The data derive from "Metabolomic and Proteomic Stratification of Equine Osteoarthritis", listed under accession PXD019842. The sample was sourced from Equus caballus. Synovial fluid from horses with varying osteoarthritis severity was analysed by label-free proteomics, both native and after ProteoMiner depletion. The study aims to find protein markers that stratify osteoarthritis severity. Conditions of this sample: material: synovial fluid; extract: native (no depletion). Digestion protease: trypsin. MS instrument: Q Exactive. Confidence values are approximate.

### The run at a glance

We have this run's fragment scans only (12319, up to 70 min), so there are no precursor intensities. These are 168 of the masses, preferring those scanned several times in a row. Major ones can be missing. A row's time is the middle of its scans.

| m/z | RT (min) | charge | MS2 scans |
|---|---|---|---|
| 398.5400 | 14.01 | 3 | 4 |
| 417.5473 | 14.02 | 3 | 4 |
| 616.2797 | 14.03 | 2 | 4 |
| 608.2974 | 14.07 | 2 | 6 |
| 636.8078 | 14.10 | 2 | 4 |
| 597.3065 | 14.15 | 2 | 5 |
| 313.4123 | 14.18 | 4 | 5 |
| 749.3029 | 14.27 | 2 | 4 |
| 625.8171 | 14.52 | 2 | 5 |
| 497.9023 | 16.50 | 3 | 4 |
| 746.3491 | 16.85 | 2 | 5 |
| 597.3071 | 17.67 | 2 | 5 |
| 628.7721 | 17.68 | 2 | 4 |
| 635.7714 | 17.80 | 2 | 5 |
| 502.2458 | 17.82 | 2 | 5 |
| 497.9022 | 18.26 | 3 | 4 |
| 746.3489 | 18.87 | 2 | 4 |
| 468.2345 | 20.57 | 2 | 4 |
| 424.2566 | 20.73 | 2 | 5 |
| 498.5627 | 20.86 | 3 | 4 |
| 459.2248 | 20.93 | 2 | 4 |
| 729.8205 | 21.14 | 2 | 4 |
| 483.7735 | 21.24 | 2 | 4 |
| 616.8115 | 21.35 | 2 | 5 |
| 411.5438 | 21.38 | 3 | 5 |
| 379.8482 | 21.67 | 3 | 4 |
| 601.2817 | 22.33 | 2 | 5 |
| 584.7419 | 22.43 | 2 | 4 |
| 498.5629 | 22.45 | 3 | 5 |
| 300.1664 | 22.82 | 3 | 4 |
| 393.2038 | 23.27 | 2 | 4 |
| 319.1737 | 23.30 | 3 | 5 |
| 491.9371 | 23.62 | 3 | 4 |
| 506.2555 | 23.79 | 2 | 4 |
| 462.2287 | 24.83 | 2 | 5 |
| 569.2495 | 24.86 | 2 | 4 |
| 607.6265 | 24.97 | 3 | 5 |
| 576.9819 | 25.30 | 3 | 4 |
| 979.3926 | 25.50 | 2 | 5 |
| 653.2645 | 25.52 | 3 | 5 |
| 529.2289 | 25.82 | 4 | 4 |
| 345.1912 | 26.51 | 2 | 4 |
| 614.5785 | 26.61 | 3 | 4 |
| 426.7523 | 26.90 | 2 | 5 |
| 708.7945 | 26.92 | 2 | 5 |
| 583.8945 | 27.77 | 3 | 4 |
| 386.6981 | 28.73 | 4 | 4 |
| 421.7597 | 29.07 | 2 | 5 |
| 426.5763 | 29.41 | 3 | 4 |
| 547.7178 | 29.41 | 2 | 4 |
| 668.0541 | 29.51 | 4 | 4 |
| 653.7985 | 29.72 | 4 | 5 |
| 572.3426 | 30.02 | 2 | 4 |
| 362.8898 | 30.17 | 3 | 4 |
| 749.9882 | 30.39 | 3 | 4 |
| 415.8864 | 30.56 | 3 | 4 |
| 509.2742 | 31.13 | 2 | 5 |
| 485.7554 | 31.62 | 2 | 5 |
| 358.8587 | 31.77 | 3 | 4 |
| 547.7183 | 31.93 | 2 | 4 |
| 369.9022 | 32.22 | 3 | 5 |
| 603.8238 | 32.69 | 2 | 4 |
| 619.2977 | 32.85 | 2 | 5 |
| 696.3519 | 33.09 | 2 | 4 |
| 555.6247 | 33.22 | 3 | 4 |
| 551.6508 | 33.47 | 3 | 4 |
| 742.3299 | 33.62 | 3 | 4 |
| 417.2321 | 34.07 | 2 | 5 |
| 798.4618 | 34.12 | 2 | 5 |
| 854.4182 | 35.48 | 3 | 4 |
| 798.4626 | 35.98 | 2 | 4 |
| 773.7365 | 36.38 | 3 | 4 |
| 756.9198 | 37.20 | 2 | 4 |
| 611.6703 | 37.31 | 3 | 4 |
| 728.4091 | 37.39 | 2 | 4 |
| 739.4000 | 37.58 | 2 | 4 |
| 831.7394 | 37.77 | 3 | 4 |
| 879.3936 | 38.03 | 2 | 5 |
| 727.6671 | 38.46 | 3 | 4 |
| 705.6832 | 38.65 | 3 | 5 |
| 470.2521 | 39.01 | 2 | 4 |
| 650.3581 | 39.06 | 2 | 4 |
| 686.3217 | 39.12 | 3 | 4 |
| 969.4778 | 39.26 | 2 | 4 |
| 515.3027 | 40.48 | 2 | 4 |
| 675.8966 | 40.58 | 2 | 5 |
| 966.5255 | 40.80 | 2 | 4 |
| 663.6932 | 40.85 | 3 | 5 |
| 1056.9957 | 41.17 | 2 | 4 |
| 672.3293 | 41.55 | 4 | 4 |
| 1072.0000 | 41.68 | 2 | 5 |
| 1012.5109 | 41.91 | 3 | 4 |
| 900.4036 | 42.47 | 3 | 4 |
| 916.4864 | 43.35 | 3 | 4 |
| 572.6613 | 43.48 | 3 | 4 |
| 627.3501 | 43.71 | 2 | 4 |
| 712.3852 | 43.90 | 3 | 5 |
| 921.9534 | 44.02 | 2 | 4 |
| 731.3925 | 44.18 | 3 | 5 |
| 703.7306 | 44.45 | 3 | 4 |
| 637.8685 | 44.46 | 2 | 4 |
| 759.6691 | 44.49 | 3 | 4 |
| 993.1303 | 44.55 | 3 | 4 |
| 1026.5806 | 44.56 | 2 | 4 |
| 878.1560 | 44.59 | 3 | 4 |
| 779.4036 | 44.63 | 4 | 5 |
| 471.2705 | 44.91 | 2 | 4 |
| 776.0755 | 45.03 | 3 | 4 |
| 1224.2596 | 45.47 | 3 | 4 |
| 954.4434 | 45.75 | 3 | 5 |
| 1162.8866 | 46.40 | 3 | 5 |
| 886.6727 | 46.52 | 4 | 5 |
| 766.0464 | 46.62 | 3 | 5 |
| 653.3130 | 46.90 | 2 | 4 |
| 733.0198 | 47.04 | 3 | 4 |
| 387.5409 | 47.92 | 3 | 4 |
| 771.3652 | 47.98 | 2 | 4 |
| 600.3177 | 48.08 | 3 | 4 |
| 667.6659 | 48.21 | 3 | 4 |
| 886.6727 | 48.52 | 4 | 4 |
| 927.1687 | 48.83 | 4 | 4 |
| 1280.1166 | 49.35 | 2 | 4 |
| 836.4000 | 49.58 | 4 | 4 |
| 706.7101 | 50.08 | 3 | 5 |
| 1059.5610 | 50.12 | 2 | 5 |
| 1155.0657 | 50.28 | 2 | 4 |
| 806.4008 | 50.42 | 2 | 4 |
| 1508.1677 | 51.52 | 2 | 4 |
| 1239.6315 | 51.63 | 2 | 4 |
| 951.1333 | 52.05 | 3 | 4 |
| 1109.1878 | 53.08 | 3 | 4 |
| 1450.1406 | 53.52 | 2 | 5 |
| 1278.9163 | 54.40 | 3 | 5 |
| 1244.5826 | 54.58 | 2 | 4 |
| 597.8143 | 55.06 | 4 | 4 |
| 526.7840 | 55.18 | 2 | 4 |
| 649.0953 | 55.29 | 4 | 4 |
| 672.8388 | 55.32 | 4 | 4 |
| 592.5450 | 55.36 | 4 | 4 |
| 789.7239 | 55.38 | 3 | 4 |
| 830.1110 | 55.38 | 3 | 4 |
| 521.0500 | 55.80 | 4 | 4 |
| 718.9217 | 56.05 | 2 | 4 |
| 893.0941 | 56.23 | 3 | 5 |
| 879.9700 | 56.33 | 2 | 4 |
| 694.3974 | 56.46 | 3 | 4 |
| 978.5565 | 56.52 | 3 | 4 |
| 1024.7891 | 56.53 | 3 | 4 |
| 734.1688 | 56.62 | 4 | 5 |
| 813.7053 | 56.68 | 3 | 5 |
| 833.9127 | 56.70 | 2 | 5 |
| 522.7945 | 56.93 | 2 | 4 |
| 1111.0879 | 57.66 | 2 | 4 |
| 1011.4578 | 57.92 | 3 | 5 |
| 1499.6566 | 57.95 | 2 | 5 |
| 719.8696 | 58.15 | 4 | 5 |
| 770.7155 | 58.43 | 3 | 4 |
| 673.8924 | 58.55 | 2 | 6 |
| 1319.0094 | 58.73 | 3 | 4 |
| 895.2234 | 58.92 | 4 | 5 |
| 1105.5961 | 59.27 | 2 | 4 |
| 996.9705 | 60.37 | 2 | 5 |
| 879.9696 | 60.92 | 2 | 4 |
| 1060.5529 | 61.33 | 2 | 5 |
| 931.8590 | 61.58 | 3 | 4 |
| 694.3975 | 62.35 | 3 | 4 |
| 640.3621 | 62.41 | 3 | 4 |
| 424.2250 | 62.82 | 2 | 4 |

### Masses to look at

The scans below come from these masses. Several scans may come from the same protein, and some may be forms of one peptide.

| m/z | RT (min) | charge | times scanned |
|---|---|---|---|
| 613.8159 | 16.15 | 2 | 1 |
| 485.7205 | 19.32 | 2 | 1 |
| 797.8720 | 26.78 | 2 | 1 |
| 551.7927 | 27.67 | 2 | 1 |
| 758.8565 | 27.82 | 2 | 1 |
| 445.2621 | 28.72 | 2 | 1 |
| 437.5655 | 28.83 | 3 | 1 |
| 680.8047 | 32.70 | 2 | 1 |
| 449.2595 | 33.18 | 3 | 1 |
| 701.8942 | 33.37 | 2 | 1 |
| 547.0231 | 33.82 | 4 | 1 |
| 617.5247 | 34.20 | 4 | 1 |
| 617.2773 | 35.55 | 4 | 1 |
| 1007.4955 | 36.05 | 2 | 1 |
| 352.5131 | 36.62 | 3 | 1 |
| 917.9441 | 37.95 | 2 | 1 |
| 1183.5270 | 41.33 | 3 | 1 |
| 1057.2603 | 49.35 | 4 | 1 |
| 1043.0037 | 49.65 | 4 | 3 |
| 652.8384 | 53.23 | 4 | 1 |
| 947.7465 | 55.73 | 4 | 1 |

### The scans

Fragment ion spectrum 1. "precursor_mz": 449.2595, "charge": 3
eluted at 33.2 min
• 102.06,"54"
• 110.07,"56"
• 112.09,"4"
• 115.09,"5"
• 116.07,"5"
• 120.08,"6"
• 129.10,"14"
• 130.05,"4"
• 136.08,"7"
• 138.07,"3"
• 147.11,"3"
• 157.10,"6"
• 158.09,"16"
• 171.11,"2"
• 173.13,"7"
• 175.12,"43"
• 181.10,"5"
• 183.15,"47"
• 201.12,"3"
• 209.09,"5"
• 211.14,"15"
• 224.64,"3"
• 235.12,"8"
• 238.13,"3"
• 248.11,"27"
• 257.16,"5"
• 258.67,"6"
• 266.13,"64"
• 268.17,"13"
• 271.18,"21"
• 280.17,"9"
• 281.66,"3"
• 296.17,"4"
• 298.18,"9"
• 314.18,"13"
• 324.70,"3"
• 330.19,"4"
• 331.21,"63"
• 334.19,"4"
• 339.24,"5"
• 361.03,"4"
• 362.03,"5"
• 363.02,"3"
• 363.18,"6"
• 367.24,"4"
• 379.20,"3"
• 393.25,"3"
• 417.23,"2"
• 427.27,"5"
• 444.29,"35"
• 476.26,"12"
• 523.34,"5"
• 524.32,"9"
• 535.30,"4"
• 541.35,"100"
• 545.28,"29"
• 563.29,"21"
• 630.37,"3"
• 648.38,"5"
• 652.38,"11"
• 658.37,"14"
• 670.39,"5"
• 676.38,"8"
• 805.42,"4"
Rank 1: GAHPLSIEPIGVR
Estimated confidence: 0.99
Source protein: Ceruloplasmin (CP, F6PQ46)
Peaks accounted for: 102.06 (imm E), 110.07 (imm H), 112.09 (imm R-NH3), 129.10 (int(GV-CO)), 157.10 (int(GV)), 158.09 (y1-NH3), 171.11 (int(IG)), 173.13 (int(LS-CO)), 175.12 (y1), 183.15 (int(PL-CO)), 201.12 (int(LS)), 211.14 (int(PL)), 235.12 (int(HP)), 238.13 (a3), 248.11 (b3-H2O), 257.16 (y2-NH3), 266.13 (b3), 268.17 (int(PIG)), 271.18 (y5^2+), 280.17 (int(PLS-H2O)), 298.18 (int(PLS)), 314.18 (y3-NH3), 331.21 (y3), 363.18 (b4), 367.24 (int(PIGV)), 427.27 (y4-NH3), 444.29 (y4), 476.26 (b5), 524.32 (y5-NH3), 535.30 (a6), 541.35 (y5), 545.28 (b6-H2O), 563.29 (b6), 648.38 (a7), 652.38 (y6-H2O), 658.37 (b7-H2O), 670.39 (y6), 676.38 (b7), 805.42 (b8)

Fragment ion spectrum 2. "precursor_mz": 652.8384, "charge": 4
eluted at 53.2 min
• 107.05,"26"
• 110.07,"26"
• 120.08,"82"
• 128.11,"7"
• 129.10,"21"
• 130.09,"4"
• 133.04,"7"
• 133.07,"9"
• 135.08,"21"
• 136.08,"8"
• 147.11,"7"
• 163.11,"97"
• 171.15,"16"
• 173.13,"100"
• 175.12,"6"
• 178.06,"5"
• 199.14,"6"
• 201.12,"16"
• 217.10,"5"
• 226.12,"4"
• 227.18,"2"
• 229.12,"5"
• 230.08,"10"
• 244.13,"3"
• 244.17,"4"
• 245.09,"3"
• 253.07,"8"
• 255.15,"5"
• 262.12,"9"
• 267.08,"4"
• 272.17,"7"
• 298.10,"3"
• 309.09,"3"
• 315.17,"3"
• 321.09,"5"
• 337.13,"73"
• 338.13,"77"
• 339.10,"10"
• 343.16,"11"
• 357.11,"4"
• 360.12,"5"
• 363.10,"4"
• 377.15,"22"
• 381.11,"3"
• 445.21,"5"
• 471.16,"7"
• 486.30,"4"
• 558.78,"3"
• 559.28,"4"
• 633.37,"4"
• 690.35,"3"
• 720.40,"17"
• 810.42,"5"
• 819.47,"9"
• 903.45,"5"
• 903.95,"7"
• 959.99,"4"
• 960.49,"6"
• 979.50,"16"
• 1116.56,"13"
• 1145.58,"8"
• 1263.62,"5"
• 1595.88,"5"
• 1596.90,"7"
Rank 1: SLFNDLIADKDLFHC(+57.02)VSFTLPR
Estimated confidence: 0.99
Source protein: Alpha-2-macroglobulin (A2M, F6QAD8)
Peaks accounted for: 110.07 (imm H), 120.08 (imm F), 133.04 (imm C(cam)), 173.13 (a2), 175.12 (y1), 201.12 (b2), 255.15 (y2-NH3), 272.17 (y2), 315.17 (int(ADK)), 343.16 (int(NDL)), 377.15 (int(FND)), 445.21 (b4-NH3), 486.30 (y4), 558.78 (y9^2+), 559.28 (y9^2+ isotope), 633.37 (y5), 690.35 (b6), 720.40 (y6), 810.42 (y13^2+), 819.47 (y7), 903.45 (y15^2+), 903.95 (y15^2+ isotope), 959.99 (y16^2+), 960.49 (y16^2+ isotope), 979.50 (y8), 1116.56 (y9), 1263.62 (y10)

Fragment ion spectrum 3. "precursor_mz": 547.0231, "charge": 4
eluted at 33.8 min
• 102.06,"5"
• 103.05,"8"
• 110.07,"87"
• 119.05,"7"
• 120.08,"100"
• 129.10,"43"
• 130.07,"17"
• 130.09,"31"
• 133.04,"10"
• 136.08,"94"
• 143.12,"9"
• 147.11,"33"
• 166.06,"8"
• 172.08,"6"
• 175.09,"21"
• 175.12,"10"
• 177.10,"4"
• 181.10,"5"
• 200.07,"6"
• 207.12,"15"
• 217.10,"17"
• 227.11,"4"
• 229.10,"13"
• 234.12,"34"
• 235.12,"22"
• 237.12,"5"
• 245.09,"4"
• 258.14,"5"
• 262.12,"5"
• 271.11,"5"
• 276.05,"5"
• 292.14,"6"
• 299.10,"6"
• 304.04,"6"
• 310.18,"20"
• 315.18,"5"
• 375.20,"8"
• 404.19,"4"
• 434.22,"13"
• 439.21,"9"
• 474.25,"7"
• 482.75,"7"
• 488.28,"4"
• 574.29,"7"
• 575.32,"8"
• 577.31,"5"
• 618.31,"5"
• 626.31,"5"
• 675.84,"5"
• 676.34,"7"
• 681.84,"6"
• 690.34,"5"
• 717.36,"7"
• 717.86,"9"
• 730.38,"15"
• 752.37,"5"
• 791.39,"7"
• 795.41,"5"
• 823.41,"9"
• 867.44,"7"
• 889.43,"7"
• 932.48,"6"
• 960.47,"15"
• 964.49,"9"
Rank 1: NFASRPYTFHPHGVTYYK
Estimated confidence: 0.99
Source protein: Ceruloplasmin (CP, F6PQ46)
Peaks accounted for: 110.07 (imm H), 120.08 (imm F), 129.10 (y1-H2O), 130.09 (y1-NH3), 136.08 (imm Y), 147.11 (y1), 207.12 (int(HP-CO)), 234.12 (a2), 235.12 (int(HP)), 237.12 (y3^2+), 245.09 (b2-NH3), 258.14 (int(GVT)), 262.12 (b2), 292.14 (int(PHG)), 310.18 (y2), 315.18 (int(ASR)), 434.22 (y7^2+), 482.75 (y8^2+), 574.29 (y4), 618.31 (y15^3+), 730.38 (y6), 867.44 (y7), 964.49 (y8)

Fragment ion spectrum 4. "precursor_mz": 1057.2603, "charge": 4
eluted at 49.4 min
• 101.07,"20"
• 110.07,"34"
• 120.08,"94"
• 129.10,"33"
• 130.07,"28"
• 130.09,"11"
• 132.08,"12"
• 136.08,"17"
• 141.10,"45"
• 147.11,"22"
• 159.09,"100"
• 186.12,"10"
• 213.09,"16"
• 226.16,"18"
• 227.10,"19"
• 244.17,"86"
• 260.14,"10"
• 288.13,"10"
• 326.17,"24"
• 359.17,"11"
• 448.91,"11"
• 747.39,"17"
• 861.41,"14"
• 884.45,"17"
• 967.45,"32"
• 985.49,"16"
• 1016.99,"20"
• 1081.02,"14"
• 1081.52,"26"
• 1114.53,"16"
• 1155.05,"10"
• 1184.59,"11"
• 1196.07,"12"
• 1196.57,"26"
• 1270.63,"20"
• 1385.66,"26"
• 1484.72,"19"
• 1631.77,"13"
Rank 1: (+57.02)-KPEVTC(+57.02)VVVDLGHDDPDVQFTWFVDGVETHTATTEPK
Estimated confidence: 0.35
Source protein: Immunoglobulin heavy constant mu (IGHM, H9GZQ9), if the peptide is right
Peaks accounted for: 101.07 (imm Q), 110.07 (imm H), 120.08 (imm F), 129.10 (y1-H2O), 130.09 (y1-NH3), 147.11 (y1), 159.09 (imm W), 186.12 (b1), 213.09 (int(DP)), 226.16 (y2-H2O), 227.10 (int(PE)), 244.17 (y2), 260.14 (int(TW-CO)), 288.13 (int(TW)), 326.17 (int(PEV)), 359.17 (int(C(+57.02)VV)), 747.39 (y7), 861.41 (b15^2+), 884.45 (y8), 967.45 (b17^2+), 985.49 (y9), 1016.99 (b18^2+), 1081.02 (b19^2+), 1081.52 (b19^2+ isotope), 1114.53 (y10), 1184.59 (b10), 1196.07 (b21-H2O^2+), 1196.57 (y11-NH3), 1270.63 (y12), 1385.66 (y13), 1484.72 (y14), 1631.77 (y15)

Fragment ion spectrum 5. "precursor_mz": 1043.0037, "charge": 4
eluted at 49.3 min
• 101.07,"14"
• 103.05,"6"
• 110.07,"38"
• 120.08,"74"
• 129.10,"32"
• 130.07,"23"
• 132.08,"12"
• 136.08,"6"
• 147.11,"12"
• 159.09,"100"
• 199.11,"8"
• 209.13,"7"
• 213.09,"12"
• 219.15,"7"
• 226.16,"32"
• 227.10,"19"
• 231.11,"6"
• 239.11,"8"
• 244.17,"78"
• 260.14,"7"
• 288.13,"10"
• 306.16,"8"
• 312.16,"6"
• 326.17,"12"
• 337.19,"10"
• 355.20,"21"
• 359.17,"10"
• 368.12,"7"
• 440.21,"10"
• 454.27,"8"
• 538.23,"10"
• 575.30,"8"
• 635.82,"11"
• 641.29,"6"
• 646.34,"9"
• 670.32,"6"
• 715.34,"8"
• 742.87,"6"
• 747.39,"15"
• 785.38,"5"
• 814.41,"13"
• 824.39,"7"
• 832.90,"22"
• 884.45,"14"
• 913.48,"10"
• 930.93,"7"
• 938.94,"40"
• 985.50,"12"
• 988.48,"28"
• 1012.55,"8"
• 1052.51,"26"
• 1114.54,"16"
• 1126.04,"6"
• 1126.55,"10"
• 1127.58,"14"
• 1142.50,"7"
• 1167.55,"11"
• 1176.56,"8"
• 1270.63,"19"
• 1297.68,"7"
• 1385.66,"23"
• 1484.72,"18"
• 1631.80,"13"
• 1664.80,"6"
Rank 1: KPEVTC(+57.02)VVVDLGHDDPDVQFTWFVDGVETHTATTEPK
Estimated confidence: 0.99
Source protein: Immunoglobulin heavy constant mu (IGHM, H9GZQ9)
Peaks accounted for: 101.07 (imm Q), 110.07 (imm H), 120.08 (imm F), 129.10 (y1-H2O), 147.11 (y1), 159.09 (imm W), 199.11 (int(PE-CO)), 209.13 (b2-NH3), 213.09 (int(DP)), 226.16 (b2), 227.10 (int(PE)), 239.11 (int(TH)), 244.17 (y2), 260.14 (int(TW-CO)), 288.13 (int(TW)), 312.16 (int(PDV)), 326.17 (int(PEV)), 337.19 (b3-H2O), 355.20 (b3), 359.17 (int(C(+57.02)VV)), 368.12 (int(HDD)), 440.21 (int(PDVQ)), 454.27 (b4), 575.30 (y5), 635.82 (y12^2+), 646.34 (y6), 715.34 (b6), 742.87 (y14^2+), 747.39 (y7), 814.41 (b7), 824.39 (b15-NH3^2+), 832.90 (b15^2+), 884.45 (y8), 913.48 (b8), 938.94 (b17^2+), 985.50 (y9), 988.48 (b18^2+), 1012.55 (b9), 1052.51 (b19^2+), 1114.54 (y10), 1126.04 (b20^2+), 1126.55 (b20^2+ isotope), 1127.58 (b10), 1167.55 (b21-H2O^2+), 1176.56 (b21^2+), 1270.63 (y12), 1297.68 (b12), 1385.66 (y13), 1484.72 (y14), 1631.80 (y15), 1664.80 (b15)

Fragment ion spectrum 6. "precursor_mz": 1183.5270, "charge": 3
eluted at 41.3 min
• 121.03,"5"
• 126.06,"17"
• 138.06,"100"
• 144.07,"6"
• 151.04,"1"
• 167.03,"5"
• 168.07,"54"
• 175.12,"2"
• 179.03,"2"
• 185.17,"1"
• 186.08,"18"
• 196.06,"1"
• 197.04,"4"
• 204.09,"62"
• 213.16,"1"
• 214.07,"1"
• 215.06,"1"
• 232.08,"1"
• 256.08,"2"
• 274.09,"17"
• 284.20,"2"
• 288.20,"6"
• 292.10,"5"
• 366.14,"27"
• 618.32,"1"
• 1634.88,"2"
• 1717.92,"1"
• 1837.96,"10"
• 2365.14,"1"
Rank 1: VLAITYLN(+1913.68)ESQDLR
Estimated confidence: 0.90
Source protein: Histidine-rich glycoprotein (hrg, A0A915VF08)
Peaks accounted for: 138.06 (ox HexNAc fragment), 144.07 (ox HexNAc fragment), 168.07 (ox HexNAc-2H2O), 175.12 (y1), 185.17 (a2), 186.08 (ox HexNAc-H2O), 204.09 (ox HexNAc), 213.16 (b2), 274.09 (ox NeuAc-H2O), 284.20 (b3), 288.20 (y2), 292.10 (ox NeuAc), 366.14 (ox HexHexNAc), 618.32 (y5), 1634.88 (Y0), 1837.96 (Y1), 2365.14 (Y4)

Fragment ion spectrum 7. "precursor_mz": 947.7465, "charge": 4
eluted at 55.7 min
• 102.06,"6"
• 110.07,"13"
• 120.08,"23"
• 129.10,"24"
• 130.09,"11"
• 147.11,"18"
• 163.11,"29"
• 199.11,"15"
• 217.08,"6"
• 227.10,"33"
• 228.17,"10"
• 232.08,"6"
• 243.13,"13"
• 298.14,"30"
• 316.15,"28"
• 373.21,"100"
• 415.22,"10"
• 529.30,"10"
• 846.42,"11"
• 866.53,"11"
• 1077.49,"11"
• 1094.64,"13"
Rank 1: DTVVKPLLVELEGIEKEETFNTLLC(+57.02)ASETGVPEK
Estimated confidence: 0.90
Source protein: Pregnancy zone protein (LOC100061763, F6REX3)
Peaks accounted for: 102.06 (imm E), 120.08 (imm F), 129.10 (y1-H2O), 130.09 (y1-NH3), 147.11 (y1), 199.11 (int(PE-CO)), 217.08 (b2), 227.10 (int(PE)), 228.17 (int(VK)), 232.08 (int(C(+57.02)A)), 243.13 (int(EL)), 298.14 (b3-H2O), 316.15 (b3), 373.21 (y3), 415.22 (b4), 529.30 (y5), 846.42 (y8), 866.53 (b8), 1077.49 (y10), 1094.64 (b10)

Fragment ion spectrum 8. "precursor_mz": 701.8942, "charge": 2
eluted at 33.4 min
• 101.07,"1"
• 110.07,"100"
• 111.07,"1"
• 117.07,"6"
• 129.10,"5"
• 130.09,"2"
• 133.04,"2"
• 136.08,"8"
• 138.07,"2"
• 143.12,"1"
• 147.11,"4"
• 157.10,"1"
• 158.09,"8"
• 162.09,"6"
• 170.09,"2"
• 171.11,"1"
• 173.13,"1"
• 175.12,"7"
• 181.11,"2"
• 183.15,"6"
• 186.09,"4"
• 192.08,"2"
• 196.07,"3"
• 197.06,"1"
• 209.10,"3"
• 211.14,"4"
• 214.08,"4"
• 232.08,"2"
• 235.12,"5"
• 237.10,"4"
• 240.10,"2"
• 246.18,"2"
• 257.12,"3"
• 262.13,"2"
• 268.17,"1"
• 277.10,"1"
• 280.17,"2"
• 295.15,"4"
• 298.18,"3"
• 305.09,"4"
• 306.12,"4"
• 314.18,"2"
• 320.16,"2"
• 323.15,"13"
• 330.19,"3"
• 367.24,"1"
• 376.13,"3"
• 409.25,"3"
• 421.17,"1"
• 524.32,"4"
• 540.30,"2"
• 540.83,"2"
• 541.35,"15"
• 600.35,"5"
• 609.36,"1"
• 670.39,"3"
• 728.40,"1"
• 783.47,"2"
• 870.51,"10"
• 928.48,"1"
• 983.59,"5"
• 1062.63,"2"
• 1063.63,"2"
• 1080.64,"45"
Relative to scan 1, the neutral mass is about 57.02 Da heavier. The peaks in common include that scan's y1, y5 and y6. Shifted by that mass: that scan's b3 to 323.15.
Rank 1: (+57.02)-GAHPLSIEPIGVR
Estimated confidence: 0.70
Source protein: Ceruloplasmin (CP, F6PQ46), if the peptide is right
Peaks accounted for: 110.07 (imm H), 129.10 (int(GV-CO)), 143.12 (int(IG-CO)), 157.10 (int(GV)), 158.09 (a2), 171.11 (int(IG)), 175.12 (y1), 181.11 (int(AH-CO)), 183.15 (int(PL-CO)), 186.09 (b2), 209.10 (int(AH)), 211.14 (int(PL)), 235.12 (int(HP)), 268.17 (int(PIG)), 280.17 (int(PLS-H2O)), 295.15 (a3), 298.18 (int(PLS)), 314.18 (y3-NH3), 323.15 (b3), 367.24 (int(PIGV)), 524.32 (y5-NH3), 540.30 (int(PLSIE)), 540.83 (y10^2+), 541.35 (y5), 600.35 (y11-H2O^2+), 609.36 (y11^2+), 670.39 (y6), 783.47 (y7), 870.51 (y8), 983.59 (y9), 1062.63 (y10-H2O), 1063.63 (y10-NH3), 1080.64 (y10)

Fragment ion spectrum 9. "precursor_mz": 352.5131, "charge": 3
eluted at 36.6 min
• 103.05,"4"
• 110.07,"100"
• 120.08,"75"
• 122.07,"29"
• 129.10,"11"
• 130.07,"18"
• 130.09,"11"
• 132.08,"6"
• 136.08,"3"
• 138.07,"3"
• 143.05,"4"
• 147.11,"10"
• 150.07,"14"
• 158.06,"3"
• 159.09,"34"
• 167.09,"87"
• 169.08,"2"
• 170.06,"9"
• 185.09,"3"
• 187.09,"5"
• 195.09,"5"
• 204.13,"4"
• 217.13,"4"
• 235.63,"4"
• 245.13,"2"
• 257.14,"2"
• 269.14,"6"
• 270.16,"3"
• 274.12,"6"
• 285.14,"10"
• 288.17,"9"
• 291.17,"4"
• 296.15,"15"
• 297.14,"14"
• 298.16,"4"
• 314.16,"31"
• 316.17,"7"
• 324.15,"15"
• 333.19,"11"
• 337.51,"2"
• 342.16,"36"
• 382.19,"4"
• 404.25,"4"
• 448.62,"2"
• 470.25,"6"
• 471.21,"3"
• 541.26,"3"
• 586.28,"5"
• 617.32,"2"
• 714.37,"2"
Rank 1: (+57.02)-HFPFHWK
Estimated confidence: 0.60
Competing matches: H(+57.02)FPFHWK - 0.30
The site of the modification is ambiguous.
Source protein: Histidine-rich glycoprotein (hrg, A0A915VF08)
Peaks accounted for, taking the likeliest candidate: 110.07 (imm H), 120.08 (imm F), 129.10 (y1-H2O), 130.09 (y1-NH3), 147.11 (y1), 159.09 (imm W), 167.09 (a1), 195.09 (b1), 217.13 (int(FP-CO)), 235.63 (y3^2+), 245.13 (int(FP)), 257.14 (int(FH-CO)), 285.14 (int(FH)), 314.16 (a2), 316.17 (y2-NH3), 324.15 (b2-H2O), 333.19 (y2), 342.16 (b2), 382.19 (int(PFH)), 470.25 (y3), 471.21 (int(FHW)), 586.28 (b4), 617.32 (y4), 714.37 (y5)

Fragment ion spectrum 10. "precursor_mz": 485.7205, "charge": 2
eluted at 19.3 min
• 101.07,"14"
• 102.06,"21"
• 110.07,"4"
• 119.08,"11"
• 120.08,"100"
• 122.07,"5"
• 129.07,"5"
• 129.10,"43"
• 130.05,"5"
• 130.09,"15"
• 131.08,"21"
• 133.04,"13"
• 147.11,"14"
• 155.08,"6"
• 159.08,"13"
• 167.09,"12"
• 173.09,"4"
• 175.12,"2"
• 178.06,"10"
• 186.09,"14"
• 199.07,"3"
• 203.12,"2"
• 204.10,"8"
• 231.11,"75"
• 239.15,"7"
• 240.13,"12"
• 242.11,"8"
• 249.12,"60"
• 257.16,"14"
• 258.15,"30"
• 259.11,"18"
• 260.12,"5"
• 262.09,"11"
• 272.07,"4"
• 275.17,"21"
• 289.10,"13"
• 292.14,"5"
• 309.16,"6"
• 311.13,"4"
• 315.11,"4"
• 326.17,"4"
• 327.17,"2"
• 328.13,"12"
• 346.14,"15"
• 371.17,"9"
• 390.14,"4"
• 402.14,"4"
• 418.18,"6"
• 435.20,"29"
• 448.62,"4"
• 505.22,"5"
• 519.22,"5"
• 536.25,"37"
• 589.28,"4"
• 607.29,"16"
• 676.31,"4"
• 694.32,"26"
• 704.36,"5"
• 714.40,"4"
Rank 1: EFSATC(+57.02)QK
Estimated confidence: 0.99
Source protein: Complement component 4 binding protein alpha (C4BPA, A0A3Q2HVB6)
Peaks accounted for: 101.07 (imm Q), 102.06 (a1), 120.08 (imm F), 129.10 (y1-H2O), 130.09 (y1-NH3), 131.08 (int(SA-CO)), 133.04 (imm C(cam)), 147.11 (y1), 155.08 (int(AT-H2O)), 159.08 (int(SA)), 173.09 (int(AT)), 242.11 (int(SAT-H2O)), 249.12 (a2), 257.16 (y2-H2O), 258.15 (y2-NH3), 259.11 (b2-H2O), 260.12 (int(SAT)), 262.09 (int(TC(+57.02))), 275.17 (y2), 289.10 (int(C(+57.02)Q)), 346.14 (b3-H2O), 390.14 (int(TC(+57.02)Q)), 418.18 (y3-NH3), 435.20 (y3), 519.22 (y4-NH3), 536.25 (y4), 589.28 (y5-H2O), 607.29 (y5), 676.31 (y6-H2O), 694.32 (y6)

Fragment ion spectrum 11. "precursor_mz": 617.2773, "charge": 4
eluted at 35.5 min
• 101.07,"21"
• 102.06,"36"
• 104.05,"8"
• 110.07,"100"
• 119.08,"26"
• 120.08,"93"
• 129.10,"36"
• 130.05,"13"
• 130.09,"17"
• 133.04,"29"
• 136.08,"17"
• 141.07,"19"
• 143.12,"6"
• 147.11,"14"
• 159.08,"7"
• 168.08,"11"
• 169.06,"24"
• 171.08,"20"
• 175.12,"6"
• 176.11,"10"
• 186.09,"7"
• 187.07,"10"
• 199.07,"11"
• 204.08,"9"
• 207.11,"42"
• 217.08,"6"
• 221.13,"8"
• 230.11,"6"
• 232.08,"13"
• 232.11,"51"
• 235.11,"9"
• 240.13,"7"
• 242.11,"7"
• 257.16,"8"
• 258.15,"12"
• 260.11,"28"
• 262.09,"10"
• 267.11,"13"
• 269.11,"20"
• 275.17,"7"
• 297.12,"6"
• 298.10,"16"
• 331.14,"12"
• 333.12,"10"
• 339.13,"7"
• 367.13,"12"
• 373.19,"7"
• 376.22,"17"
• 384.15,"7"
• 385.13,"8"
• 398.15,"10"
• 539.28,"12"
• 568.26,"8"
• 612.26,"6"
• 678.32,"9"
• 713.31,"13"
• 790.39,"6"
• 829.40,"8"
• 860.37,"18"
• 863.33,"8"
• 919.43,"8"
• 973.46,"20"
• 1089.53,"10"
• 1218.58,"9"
Rank 1: QGESFTC(+57.02)AVMHEAVENHYTQK
Estimated confidence: 0.99
Source protein: Immunoglobulin heavy constant mu (IGHM, H9GZQ9)
Peaks accounted for: 101.07 (a1), 102.06 (imm E), 104.05 (imm M), 110.07 (imm H), 120.08 (imm F), 129.10 (y1-H2O), 130.09 (y1-NH3), 133.04 (imm C(cam)), 136.08 (imm Y), 147.11 (y1), 159.08 (int(GE-CO)), 168.08 (b2-H2O), 169.06 (b2-NH3), 186.09 (b2), 187.07 (int(GE)), 199.07 (int(ES-H2O)), 204.08 (int(C(+57.02)A-CO)), 207.11 (int(SF-CO)), 217.08 (int(ES)), 230.11 (int(TQ)), 232.08 (int(C(+57.02)A)), 235.11 (int(SF)), 257.16 (y2-H2O), 258.15 (y2-NH3), 262.09 (int(TC(+57.02))), 267.11 (int(HE)), 269.11 (int(MH)), 275.17 (y2), 297.12 (b3-H2O), 298.10 (b3-NH3), 331.14 (int(C(+57.02)AV)), 333.12 (int(TC(+57.02)A)), 376.22 (y3), 384.15 (b4-H2O), 385.13 (b4-NH3), 398.15 (int(MHE)), 539.28 (y4), 678.32 (y11^2+), 790.39 (y6), 863.33 (b8-H2O), 919.43 (y7), 1089.53 (y9), 1218.58 (y10)
Apparently also in the isolation window: C(+57.02)VLFTYGGC(+57.02)R (2+), giving 175.12 (y1), 260.11 (b2), 373.19 (b3), 612.26 (y5), 713.31 (y6), 860.37 (y7), 973.46 (y8)

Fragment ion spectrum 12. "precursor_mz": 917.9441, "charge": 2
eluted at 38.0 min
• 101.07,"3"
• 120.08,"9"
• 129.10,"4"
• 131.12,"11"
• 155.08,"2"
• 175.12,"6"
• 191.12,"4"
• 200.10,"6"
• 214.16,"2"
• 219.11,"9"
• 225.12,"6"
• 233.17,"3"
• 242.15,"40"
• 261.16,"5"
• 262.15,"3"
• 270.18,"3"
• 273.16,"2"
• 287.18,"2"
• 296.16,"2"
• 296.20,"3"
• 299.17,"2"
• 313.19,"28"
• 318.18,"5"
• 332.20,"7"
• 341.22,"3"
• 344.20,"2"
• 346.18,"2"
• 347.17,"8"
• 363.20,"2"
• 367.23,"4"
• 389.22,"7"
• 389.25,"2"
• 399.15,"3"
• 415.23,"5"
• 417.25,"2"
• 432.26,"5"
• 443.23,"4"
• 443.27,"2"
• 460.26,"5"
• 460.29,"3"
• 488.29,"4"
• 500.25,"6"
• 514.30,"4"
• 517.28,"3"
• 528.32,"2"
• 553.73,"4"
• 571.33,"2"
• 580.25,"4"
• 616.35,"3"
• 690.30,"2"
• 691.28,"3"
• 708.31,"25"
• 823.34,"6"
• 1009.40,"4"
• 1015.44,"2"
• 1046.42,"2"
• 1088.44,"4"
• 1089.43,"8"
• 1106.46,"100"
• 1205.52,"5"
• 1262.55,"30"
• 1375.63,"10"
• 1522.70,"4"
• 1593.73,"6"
Rank 1: LQAFLGVPGEDQGC(+57.02)TSR
Estimated confidence: 0.99
Source protein: Angiotensinogen (AGT, F6W4R2)
Peaks accounted for: 101.07 (imm Q), 120.08 (imm F), 155.08 (int(PG)), 175.12 (y1), 191.12 (int(AF-CO)), 200.10 (int(QA)), 214.16 (a2), 219.11 (int(AF)), 225.12 (b2-NH3), 233.17 (int(FL-CO)), 242.15 (b2), 261.16 (int(FL)), 262.15 (y2), 270.18 (int(LGV)), 296.16 (b3-NH3), 313.19 (b3), 318.18 (int(FLG)), 332.20 (int(AFL)), 346.18 (y3-NH3), 347.17 (int(QAF)), 363.20 (y3), 367.23 (int(LGVP)), 389.22 (int(AFLG)), 399.15 (int(PGED)), 417.25 (int(FLGV)), 432.26 (a4), 443.23 (b4-NH3), 460.26 (b4), 553.73 (y10^2+), 580.25 (y5), 690.30 (y6-H2O), 691.28 (y6-NH3), 708.31 (y6), 823.34 (y7), 1009.40 (y9), 1088.44 (y10-H2O), 1089.43 (y10-NH3), 1106.46 (y10), 1205.52 (y11), 1262.55 (y12), 1375.63 (y13), 1522.70 (y14), 1593.73 (y15)

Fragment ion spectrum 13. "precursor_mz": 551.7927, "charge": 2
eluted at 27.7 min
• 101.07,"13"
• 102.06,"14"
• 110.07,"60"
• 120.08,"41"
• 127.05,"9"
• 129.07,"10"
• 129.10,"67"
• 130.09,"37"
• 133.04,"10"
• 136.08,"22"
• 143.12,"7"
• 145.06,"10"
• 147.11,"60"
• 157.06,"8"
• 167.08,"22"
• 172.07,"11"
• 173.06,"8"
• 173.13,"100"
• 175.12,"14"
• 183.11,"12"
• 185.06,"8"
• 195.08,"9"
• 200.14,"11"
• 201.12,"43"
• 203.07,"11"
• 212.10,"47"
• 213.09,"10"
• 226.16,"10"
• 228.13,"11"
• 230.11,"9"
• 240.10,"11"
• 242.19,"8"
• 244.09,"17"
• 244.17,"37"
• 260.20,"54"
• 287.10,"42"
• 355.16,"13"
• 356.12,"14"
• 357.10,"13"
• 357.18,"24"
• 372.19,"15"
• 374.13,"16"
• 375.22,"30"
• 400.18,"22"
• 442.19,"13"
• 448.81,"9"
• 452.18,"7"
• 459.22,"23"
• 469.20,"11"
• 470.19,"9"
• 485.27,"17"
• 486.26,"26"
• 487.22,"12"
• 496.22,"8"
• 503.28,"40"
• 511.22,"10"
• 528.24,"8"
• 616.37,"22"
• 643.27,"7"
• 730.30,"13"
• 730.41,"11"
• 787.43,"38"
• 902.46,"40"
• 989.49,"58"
Rank 1: ISN(+0.98)GNIQDLK
Estimated confidence: 0.99
Source protein: BPI fold containing family A member 2 (BPIFA2, F7DU87)
Peaks accounted for: 101.07 (imm Q), 129.10 (y1-H2O), 130.09 (y1-NH3), 145.06 (int(N(+0.98)G-CO)), 147.11 (y1), 172.07 (int(GN)), 173.06 (int(N(+0.98)G)), 173.13 (a2), 183.11 (b2-H2O), 185.06 (int(SN(+0.98)-H2O)), 200.14 (int(NI-CO)), 201.12 (b2), 203.07 (int(SN(+0.98))), 228.13 (int(NI)), 242.19 (y2-H2O), 244.09 (int(QD)), 260.20 (y2), 287.10 (int(N(+0.98)GN)), 355.16 (b4-H2O), 357.18 (int(IQD)), 374.13 (int(SN(+0.98)GN)), 375.22 (y3), 400.18 (int(N(+0.98)GNI)), 459.22 (a5), 469.20 (b5-H2O), 470.19 (b5-NH3), 485.27 (y4-H2O), 486.26 (y4-NH3), 487.22 (b5), 503.28 (y4), 616.37 (y5), 730.41 (y6), 787.43 (y7), 902.46 (y8), 989.49 (y9)

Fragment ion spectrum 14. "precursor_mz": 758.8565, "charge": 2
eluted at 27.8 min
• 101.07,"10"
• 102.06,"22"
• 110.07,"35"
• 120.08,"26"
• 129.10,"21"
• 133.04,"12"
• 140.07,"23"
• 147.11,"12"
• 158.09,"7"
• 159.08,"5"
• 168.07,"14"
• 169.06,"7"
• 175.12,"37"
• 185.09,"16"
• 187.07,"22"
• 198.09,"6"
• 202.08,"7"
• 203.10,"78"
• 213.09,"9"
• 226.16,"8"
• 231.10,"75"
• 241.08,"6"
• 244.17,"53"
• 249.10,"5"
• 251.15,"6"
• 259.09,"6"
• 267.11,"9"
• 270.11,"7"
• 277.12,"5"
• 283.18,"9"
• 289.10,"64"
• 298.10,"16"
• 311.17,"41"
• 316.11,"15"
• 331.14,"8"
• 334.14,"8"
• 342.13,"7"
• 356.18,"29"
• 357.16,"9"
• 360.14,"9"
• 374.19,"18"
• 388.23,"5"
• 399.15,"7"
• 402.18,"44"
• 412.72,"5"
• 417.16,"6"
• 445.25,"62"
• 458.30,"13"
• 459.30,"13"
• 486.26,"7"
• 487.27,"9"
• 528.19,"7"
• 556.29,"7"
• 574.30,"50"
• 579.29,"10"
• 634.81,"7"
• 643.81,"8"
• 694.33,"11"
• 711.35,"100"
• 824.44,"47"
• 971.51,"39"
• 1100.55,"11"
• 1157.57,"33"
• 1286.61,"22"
Rank 1: TEEGEFLHEGGGVR
Estimated confidence: 0.99
Source protein: Fibrinogen alpha chain (FGA, A0A3Q2HTG2)
Peaks accounted for: 102.06 (imm E), 110.07 (imm H), 120.08 (imm F), 158.09 (y1-NH3), 159.08 (int(EG-CO)), 169.06 (int(EG-H2O)), 175.12 (y1), 187.07 (int(EG)), 203.10 (a2), 213.09 (b2-H2O), 231.10 (b2), 241.08 (int(EE-H2O)), 249.10 (int(HE-H2O)), 251.15 (int(LH)), 259.09 (int(EE)), 267.11 (int(HE)), 277.12 (int(EF)), 298.10 (int(EEG-H2O)), 316.11 (int(EEG)), 334.14 (int(GEF)), 342.13 (b3-H2O), 356.18 (y7^2+), 360.14 (b3), 388.23 (y4), 399.15 (b4-H2O), 412.72 (y8^2+), 417.16 (b4), 445.25 (y5), 486.26 (y9^2+), 528.19 (b5-H2O), 556.29 (y6-H2O), 574.30 (y6), 579.29 (y11^2+), 634.81 (y12-H2O^2+), 643.81 (y12^2+), 694.33 (y7-NH3), 711.35 (y7), 824.44 (y8), 971.51 (y9), 1100.55 (y10), 1157.57 (y11), 1286.61 (y12)

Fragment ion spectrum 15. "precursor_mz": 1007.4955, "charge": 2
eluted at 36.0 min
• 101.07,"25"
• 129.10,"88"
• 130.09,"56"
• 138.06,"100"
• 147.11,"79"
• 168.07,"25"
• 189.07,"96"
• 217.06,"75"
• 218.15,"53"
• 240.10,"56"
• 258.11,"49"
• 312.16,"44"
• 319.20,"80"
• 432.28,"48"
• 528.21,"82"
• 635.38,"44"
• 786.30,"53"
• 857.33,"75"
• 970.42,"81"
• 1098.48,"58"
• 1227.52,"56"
Rank 1: M(+15.99)S(-18.01)PVDEEALQEQQVLTAK
Estimated confidence: 0.65
Competing matches: M(+15.99)SPVD(-18.01)EEALQEQQVLTAK - 0.15
The site of the modification is ambiguous.
Source protein: Angiotensinogen (AGT, F6W4R2), if the peptide is right
Peaks accounted for, taking the likeliest candidate: 101.07 (imm Q), 129.10 (y1-H2O), 130.09 (y1-NH3), 147.11 (y1), 189.07 (a2), 217.06 (b2), 218.15 (y2), 240.10 (int(QE-H2O)), 258.11 (int(QE)), 312.16 (int(PVD)), 319.20 (y3), 432.28 (y4), 528.21 (b5), 786.30 (b7), 857.33 (b8), 970.42 (b9), 1098.48 (b10), 1227.52 (b11)

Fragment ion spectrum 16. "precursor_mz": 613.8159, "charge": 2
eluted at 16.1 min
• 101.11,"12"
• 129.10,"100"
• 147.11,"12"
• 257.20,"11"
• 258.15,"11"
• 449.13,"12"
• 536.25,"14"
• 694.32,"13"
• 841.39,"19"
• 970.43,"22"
Relative to scan 10, this peptide measures about 256.19 Da heavier. Shared peaks include scan 10's y1, y4 and y6.
Rank 1: KKEFSATC(+57.02)QK
Estimated confidence: 0.99
Source protein: Complement component 4 binding protein alpha (C4BPA, A0A3Q2HVB6)
Peaks accounted for: 101.11 (a1), 129.10 (y1-H2O), 147.11 (y1), 257.20 (b2), 258.15 (y2-NH3), 536.25 (y4), 694.32 (y6), 841.39 (y7), 970.43 (y8)

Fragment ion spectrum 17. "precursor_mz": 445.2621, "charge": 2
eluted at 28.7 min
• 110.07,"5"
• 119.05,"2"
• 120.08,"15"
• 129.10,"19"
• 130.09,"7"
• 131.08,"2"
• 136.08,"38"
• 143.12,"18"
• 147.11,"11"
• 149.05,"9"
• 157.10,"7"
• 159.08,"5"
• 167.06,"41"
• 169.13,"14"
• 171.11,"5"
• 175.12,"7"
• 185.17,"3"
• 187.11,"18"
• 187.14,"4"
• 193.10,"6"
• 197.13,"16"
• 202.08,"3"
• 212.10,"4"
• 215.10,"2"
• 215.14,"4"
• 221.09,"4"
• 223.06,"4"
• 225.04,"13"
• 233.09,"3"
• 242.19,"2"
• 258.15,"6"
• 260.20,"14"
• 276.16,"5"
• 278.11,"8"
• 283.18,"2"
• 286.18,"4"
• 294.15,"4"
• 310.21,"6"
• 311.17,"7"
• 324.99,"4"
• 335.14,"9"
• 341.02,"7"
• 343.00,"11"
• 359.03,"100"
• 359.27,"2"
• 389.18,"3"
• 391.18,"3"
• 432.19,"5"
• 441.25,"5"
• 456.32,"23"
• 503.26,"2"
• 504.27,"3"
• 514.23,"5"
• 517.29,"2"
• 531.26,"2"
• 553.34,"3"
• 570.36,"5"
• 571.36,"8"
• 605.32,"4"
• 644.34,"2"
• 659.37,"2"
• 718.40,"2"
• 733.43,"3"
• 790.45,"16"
Rank 1: AVLTIDEK with an M+1 precursor
Estimated confidence: 0.90
Source protein: Serpin family A member 1 (SERPINA1, F7CYP1)
Peaks accounted for: 129.10 (y1-H2O), 130.09 (y1-NH3), 143.12 (a2), 147.11 (y1), 171.11 (b2), 258.15 (y2-H2O), 276.16 (y2), 391.18 (y3), 504.27 (y4), 605.32 (y5), 718.40 (y6)

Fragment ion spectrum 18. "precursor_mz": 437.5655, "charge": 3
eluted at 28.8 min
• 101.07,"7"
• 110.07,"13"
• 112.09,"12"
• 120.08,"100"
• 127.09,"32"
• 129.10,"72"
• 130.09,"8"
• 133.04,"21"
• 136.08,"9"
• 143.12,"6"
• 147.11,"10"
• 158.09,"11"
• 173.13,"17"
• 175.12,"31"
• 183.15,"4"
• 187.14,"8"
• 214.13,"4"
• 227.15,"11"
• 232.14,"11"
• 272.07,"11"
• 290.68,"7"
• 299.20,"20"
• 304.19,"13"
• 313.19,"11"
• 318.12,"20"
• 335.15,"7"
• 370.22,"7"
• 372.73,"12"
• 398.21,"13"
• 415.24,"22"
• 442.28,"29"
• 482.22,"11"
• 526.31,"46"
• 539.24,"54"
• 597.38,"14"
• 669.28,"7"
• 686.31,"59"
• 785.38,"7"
Rank 1: (+57.02)-RPSKVFGFC(+57.02)R
Estimated confidence: 0.90
Source protein: Histidine-rich glycoprotein (hrg, A0A915VF08)
Peaks accounted for: 112.09 (imm R-NH3), 120.08 (imm F), 133.04 (imm C(cam)), 158.09 (y1-NH3), 175.12 (y1), 214.13 (b1), 304.19 (b5-H2O^2+), 313.19 (b5^2+), 318.12 (y2-NH3), 335.15 (y2), 370.22 (a3), 398.21 (b3), 415.24 (b7^2+), 482.22 (y3), 526.31 (b4), 539.24 (y4), 669.28 (y5-NH3), 686.31 (y5), 785.38 (y6)

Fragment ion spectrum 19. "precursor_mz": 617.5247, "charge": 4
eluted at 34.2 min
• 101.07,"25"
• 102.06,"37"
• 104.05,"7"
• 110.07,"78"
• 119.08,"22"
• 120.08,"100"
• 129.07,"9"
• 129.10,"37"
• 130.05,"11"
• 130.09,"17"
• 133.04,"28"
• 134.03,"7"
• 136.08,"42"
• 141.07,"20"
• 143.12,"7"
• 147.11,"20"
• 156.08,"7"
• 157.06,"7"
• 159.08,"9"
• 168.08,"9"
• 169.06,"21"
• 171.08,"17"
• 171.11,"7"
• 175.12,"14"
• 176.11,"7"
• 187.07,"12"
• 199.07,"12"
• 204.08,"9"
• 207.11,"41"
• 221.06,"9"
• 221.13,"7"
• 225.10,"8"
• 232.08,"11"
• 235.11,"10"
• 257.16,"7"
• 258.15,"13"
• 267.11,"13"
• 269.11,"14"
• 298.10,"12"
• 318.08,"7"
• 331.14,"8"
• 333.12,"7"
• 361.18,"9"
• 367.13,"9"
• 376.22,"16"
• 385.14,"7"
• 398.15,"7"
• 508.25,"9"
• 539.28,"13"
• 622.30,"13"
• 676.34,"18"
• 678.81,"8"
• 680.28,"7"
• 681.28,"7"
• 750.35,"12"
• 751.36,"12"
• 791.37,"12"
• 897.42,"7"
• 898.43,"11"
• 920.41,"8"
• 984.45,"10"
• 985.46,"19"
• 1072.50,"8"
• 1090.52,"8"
Relative to scan 11, this peptide measures about 0.99 Da heavier. Shared peaks include scan 11's y1, y3 and y4. Shifted by that mass, divided by the ion's charge: that scan's y6 to 791.37, y7 to 920.41, y9 to 1090.52, y11^2+ to 678.81.
Rank 1: QGESFTC(+57.02)AVMHEAVEN(+0.98)HYTQK
Estimated confidence: 0.90
Source protein: Immunoglobulin heavy constant mu (IGHM, H9GZQ9)
Peaks accounted for: 101.07 (a1), 102.06 (imm E), 104.05 (imm M), 110.07 (imm H), 120.08 (imm F), 129.10 (y1-H2O), 130.09 (y1-NH3), 133.04 (imm C(cam)), 136.08 (imm Y), 143.12 (int(AV-CO)), 147.11 (y1), 159.08 (int(GE-CO)), 168.08 (b2-H2O), 169.06 (b2-NH3), 171.11 (int(AV)), 187.07 (int(GE)), 204.08 (int(C(+57.02)A-CO)), 207.11 (int(SF-CO)), 232.08 (int(C(+57.02)A)), 235.11 (int(SF)), 257.16 (y2-H2O), 258.15 (y2-NH3), 267.11 (int(HE)), 269.11 (int(MH)), 298.10 (b3-NH3), 331.14 (int(C(+57.02)AV)), 333.12 (int(TC(+57.02)A)), 376.22 (y3), 385.14 (b4-NH3), 398.15 (int(MHE)), 539.28 (y4), 676.34 (y5), 678.81 (y11^2+), 680.28 (b12-H2O^2+), 791.37 (y6), 920.41 (y7), 1072.50 (y9-H2O), 1090.52 (y9)

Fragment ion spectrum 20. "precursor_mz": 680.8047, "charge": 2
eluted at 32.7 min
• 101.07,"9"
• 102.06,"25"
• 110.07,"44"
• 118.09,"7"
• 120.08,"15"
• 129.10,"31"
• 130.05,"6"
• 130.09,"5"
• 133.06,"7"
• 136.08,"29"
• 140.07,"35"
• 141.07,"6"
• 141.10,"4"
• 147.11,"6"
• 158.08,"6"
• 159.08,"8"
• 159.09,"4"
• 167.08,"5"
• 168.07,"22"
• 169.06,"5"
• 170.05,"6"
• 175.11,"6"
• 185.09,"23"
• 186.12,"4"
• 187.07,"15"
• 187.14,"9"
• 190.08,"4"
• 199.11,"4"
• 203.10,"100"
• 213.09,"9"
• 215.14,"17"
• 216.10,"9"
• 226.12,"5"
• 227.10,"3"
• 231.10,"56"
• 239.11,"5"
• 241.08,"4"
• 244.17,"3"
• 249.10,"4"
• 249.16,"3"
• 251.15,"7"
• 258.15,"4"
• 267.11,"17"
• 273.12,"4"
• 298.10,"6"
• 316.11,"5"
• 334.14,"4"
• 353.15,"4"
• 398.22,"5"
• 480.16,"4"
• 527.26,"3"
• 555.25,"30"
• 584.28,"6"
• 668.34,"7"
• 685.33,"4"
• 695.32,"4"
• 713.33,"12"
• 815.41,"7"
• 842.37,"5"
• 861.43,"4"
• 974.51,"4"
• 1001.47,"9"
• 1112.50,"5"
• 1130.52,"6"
Compared with scan 14, this peptide measures about 156.10 Da lighter. Recurring here: scan 14's b2. Moved by the same mass: scan 14's y7 to 555.25 (y6 here), y8 to 668.34 (y7 here), y9 to 815.41 (y8 here), y11 to 1001.47 (y10 here), y12 to 1130.52 (y11 here).
Rank 1: TEEGEFLHEGGGV
Estimated confidence: 0.99
Source protein: Fibrinogen alpha chain (FGA, A0A3Q2HTG2)
Peaks accounted for: 102.06 (imm E), 110.07 (imm H), 118.09 (y1), 120.08 (imm F), 159.08 (int(EG-CO)), 169.06 (int(EG-H2O)), 175.11 (y2), 187.07 (int(EG)), 203.10 (a2), 213.09 (b2-H2O), 231.10 (b2), 239.11 (int(HE-CO)), 249.10 (int(HE-H2O)), 251.15 (int(LH)), 267.11 (int(HE)), 298.10 (int(EEG-H2O)), 316.11 (int(EEG)), 334.14 (int(GEF)), 398.22 (int(FLH)), 527.26 (int(EFLH)), 555.25 (y6), 668.34 (y7), 815.41 (y8), 1001.47 (y10), 1112.50 (y11-H2O), 1130.52 (y11)

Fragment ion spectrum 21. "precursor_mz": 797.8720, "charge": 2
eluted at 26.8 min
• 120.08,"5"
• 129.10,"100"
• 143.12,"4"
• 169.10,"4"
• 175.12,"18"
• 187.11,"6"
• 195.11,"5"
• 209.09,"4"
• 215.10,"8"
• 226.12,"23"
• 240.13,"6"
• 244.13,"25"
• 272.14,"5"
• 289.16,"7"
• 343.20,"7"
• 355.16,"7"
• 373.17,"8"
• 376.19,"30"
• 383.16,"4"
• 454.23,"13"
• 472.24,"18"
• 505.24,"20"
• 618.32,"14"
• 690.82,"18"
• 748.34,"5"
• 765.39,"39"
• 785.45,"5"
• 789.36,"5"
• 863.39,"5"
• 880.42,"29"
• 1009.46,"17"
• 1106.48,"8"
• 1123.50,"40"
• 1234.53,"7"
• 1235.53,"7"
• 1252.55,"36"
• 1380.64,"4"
Rank 1: VDKENEDFLESNR
Estimated confidence: 0.99
Source protein: Ceruloplasmin (CP, F6PQ46)
Peaks accounted for: 120.08 (imm F), 175.12 (y1), 187.11 (a2), 215.10 (b2), 244.13 (int(DK)), 272.14 (y2-NH3), 289.16 (y2), 343.20 (b3), 355.16 (int(DKE-H2O)), 373.17 (int(DKE)), 376.19 (y3), 454.23 (b4-H2O), 472.24 (b4), 505.24 (y4), 618.32 (y5), 690.82 (y11^2+), 748.34 (y12^2+), 765.39 (y6), 789.36 (precursor-NH3^2+), 863.39 (y7-NH3), 880.42 (y7), 1009.46 (y8), 1106.48 (y9-NH3), 1123.50 (y9), 1234.53 (y10-H2O), 1235.53 (y10-H2O isotope), 1252.55 (y10), 1380.64 (y11)

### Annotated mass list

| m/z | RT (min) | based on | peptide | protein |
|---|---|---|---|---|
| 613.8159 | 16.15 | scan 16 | KKEFSATC(+57.02)QK | C4BPA |
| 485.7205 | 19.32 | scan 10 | EFSATC(+57.02)QK | C4BPA |
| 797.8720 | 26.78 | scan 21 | VDKENEDFLESNR | Ceruloplasmin (F6PQ46) |
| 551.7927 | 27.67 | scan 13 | ISN(+0.98)GNIQDLK | BPIFA2 |
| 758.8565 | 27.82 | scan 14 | TEEGEFLHEGGGVR | FGA |
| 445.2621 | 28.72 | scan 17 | AVLTIDEK with an M+1 precursor | SERPINA1 |
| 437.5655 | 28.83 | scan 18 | (+57.02)-RPSKVFGFC(+57.02)R | hrg |
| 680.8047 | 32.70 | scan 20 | TEEGEFLHEGGGV | FGA |
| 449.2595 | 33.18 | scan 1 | GAHPLSIEPIGVR | Ceruloplasmin (F6PQ46) |
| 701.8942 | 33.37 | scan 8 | (+57.02)-GAHPLSIEPIGVR (uncertain) | Ceruloplasmin (F6PQ46), if the peptide is right |
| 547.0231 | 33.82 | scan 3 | NFASRPYTFHPHGVTYYK | Ceruloplasmin (F6PQ46) |
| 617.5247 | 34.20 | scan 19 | QGESFTC(+57.02)AVMHEAVEN(+0.98)HYTQK | IGHM |
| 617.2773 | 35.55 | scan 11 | QGESFTC(+57.02)AVMHEAVENHYTQK | IGHM |
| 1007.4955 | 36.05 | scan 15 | M(+15.99)S(-18.01)PVDEEALQEQQVLTAK (uncertain) | AGT, if the peptide is right |
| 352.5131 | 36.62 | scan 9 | (+57.02)-HFPFHWK (site uncertain) | hrg |
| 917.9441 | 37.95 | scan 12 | LQAFLGVPGEDQGC(+57.02)TSR | AGT |
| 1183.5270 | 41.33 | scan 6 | VLAITYLN(+1913.68)ESQDLR | hrg |
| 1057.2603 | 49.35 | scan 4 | (+57.02)-KPEVTC(+57.02)VVVDLGHDDPDVQFTWFVDGVETHTATTEPK (only a guess) | IGHM, if the peptide is right |
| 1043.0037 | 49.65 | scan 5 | KPEVTC(+57.02)VVVDLGHDDPDVQFTWFVDGVETHTATTEPK | IGHM |
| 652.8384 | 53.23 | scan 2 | SLFNDLIADKDLFHC(+57.02)VSFTLPR | A2M |
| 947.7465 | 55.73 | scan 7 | DTVVKPLLVELEGIEKEETFNTLLC(+57.02)ASETGVPEK | Pregnancy zone protein (F6REX3) |

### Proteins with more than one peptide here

- Scans 1, 3 and 21: 3 peptides of Ceruloplasmin (CP, F6PQ46). These scans cover residues 110-127, 245-257 and 468-480 of its 1066 residues. Scan 8 may belong here too.
- Scans 5, 11 and 19: 2 peptides of Immunoglobulin heavy constant mu (IGHM, H9GZQ9). These scans cover residues 263-299 and 428-448 of its 525 residues. Scan 4 may belong here too.
- Scans 6, 9 and 18: 3 peptides of Histidine-rich glycoprotein (hrg, A0A915VF08). These scans cover residues 110-123, 213-222 and 431-437 of its 509 residues.
- Scans 10 and 16: 2 peptides of Complement component 4 binding protein alpha (C4BPA, A0A3Q2HVB6). These scans cover residues 522-531 of its 714 residues.
- Scans 14 and 20: 2 peptides of Fibrinogen alpha chain (FGA, A0A3Q2HTG2). These scans cover residues 19-32 of its 733 residues.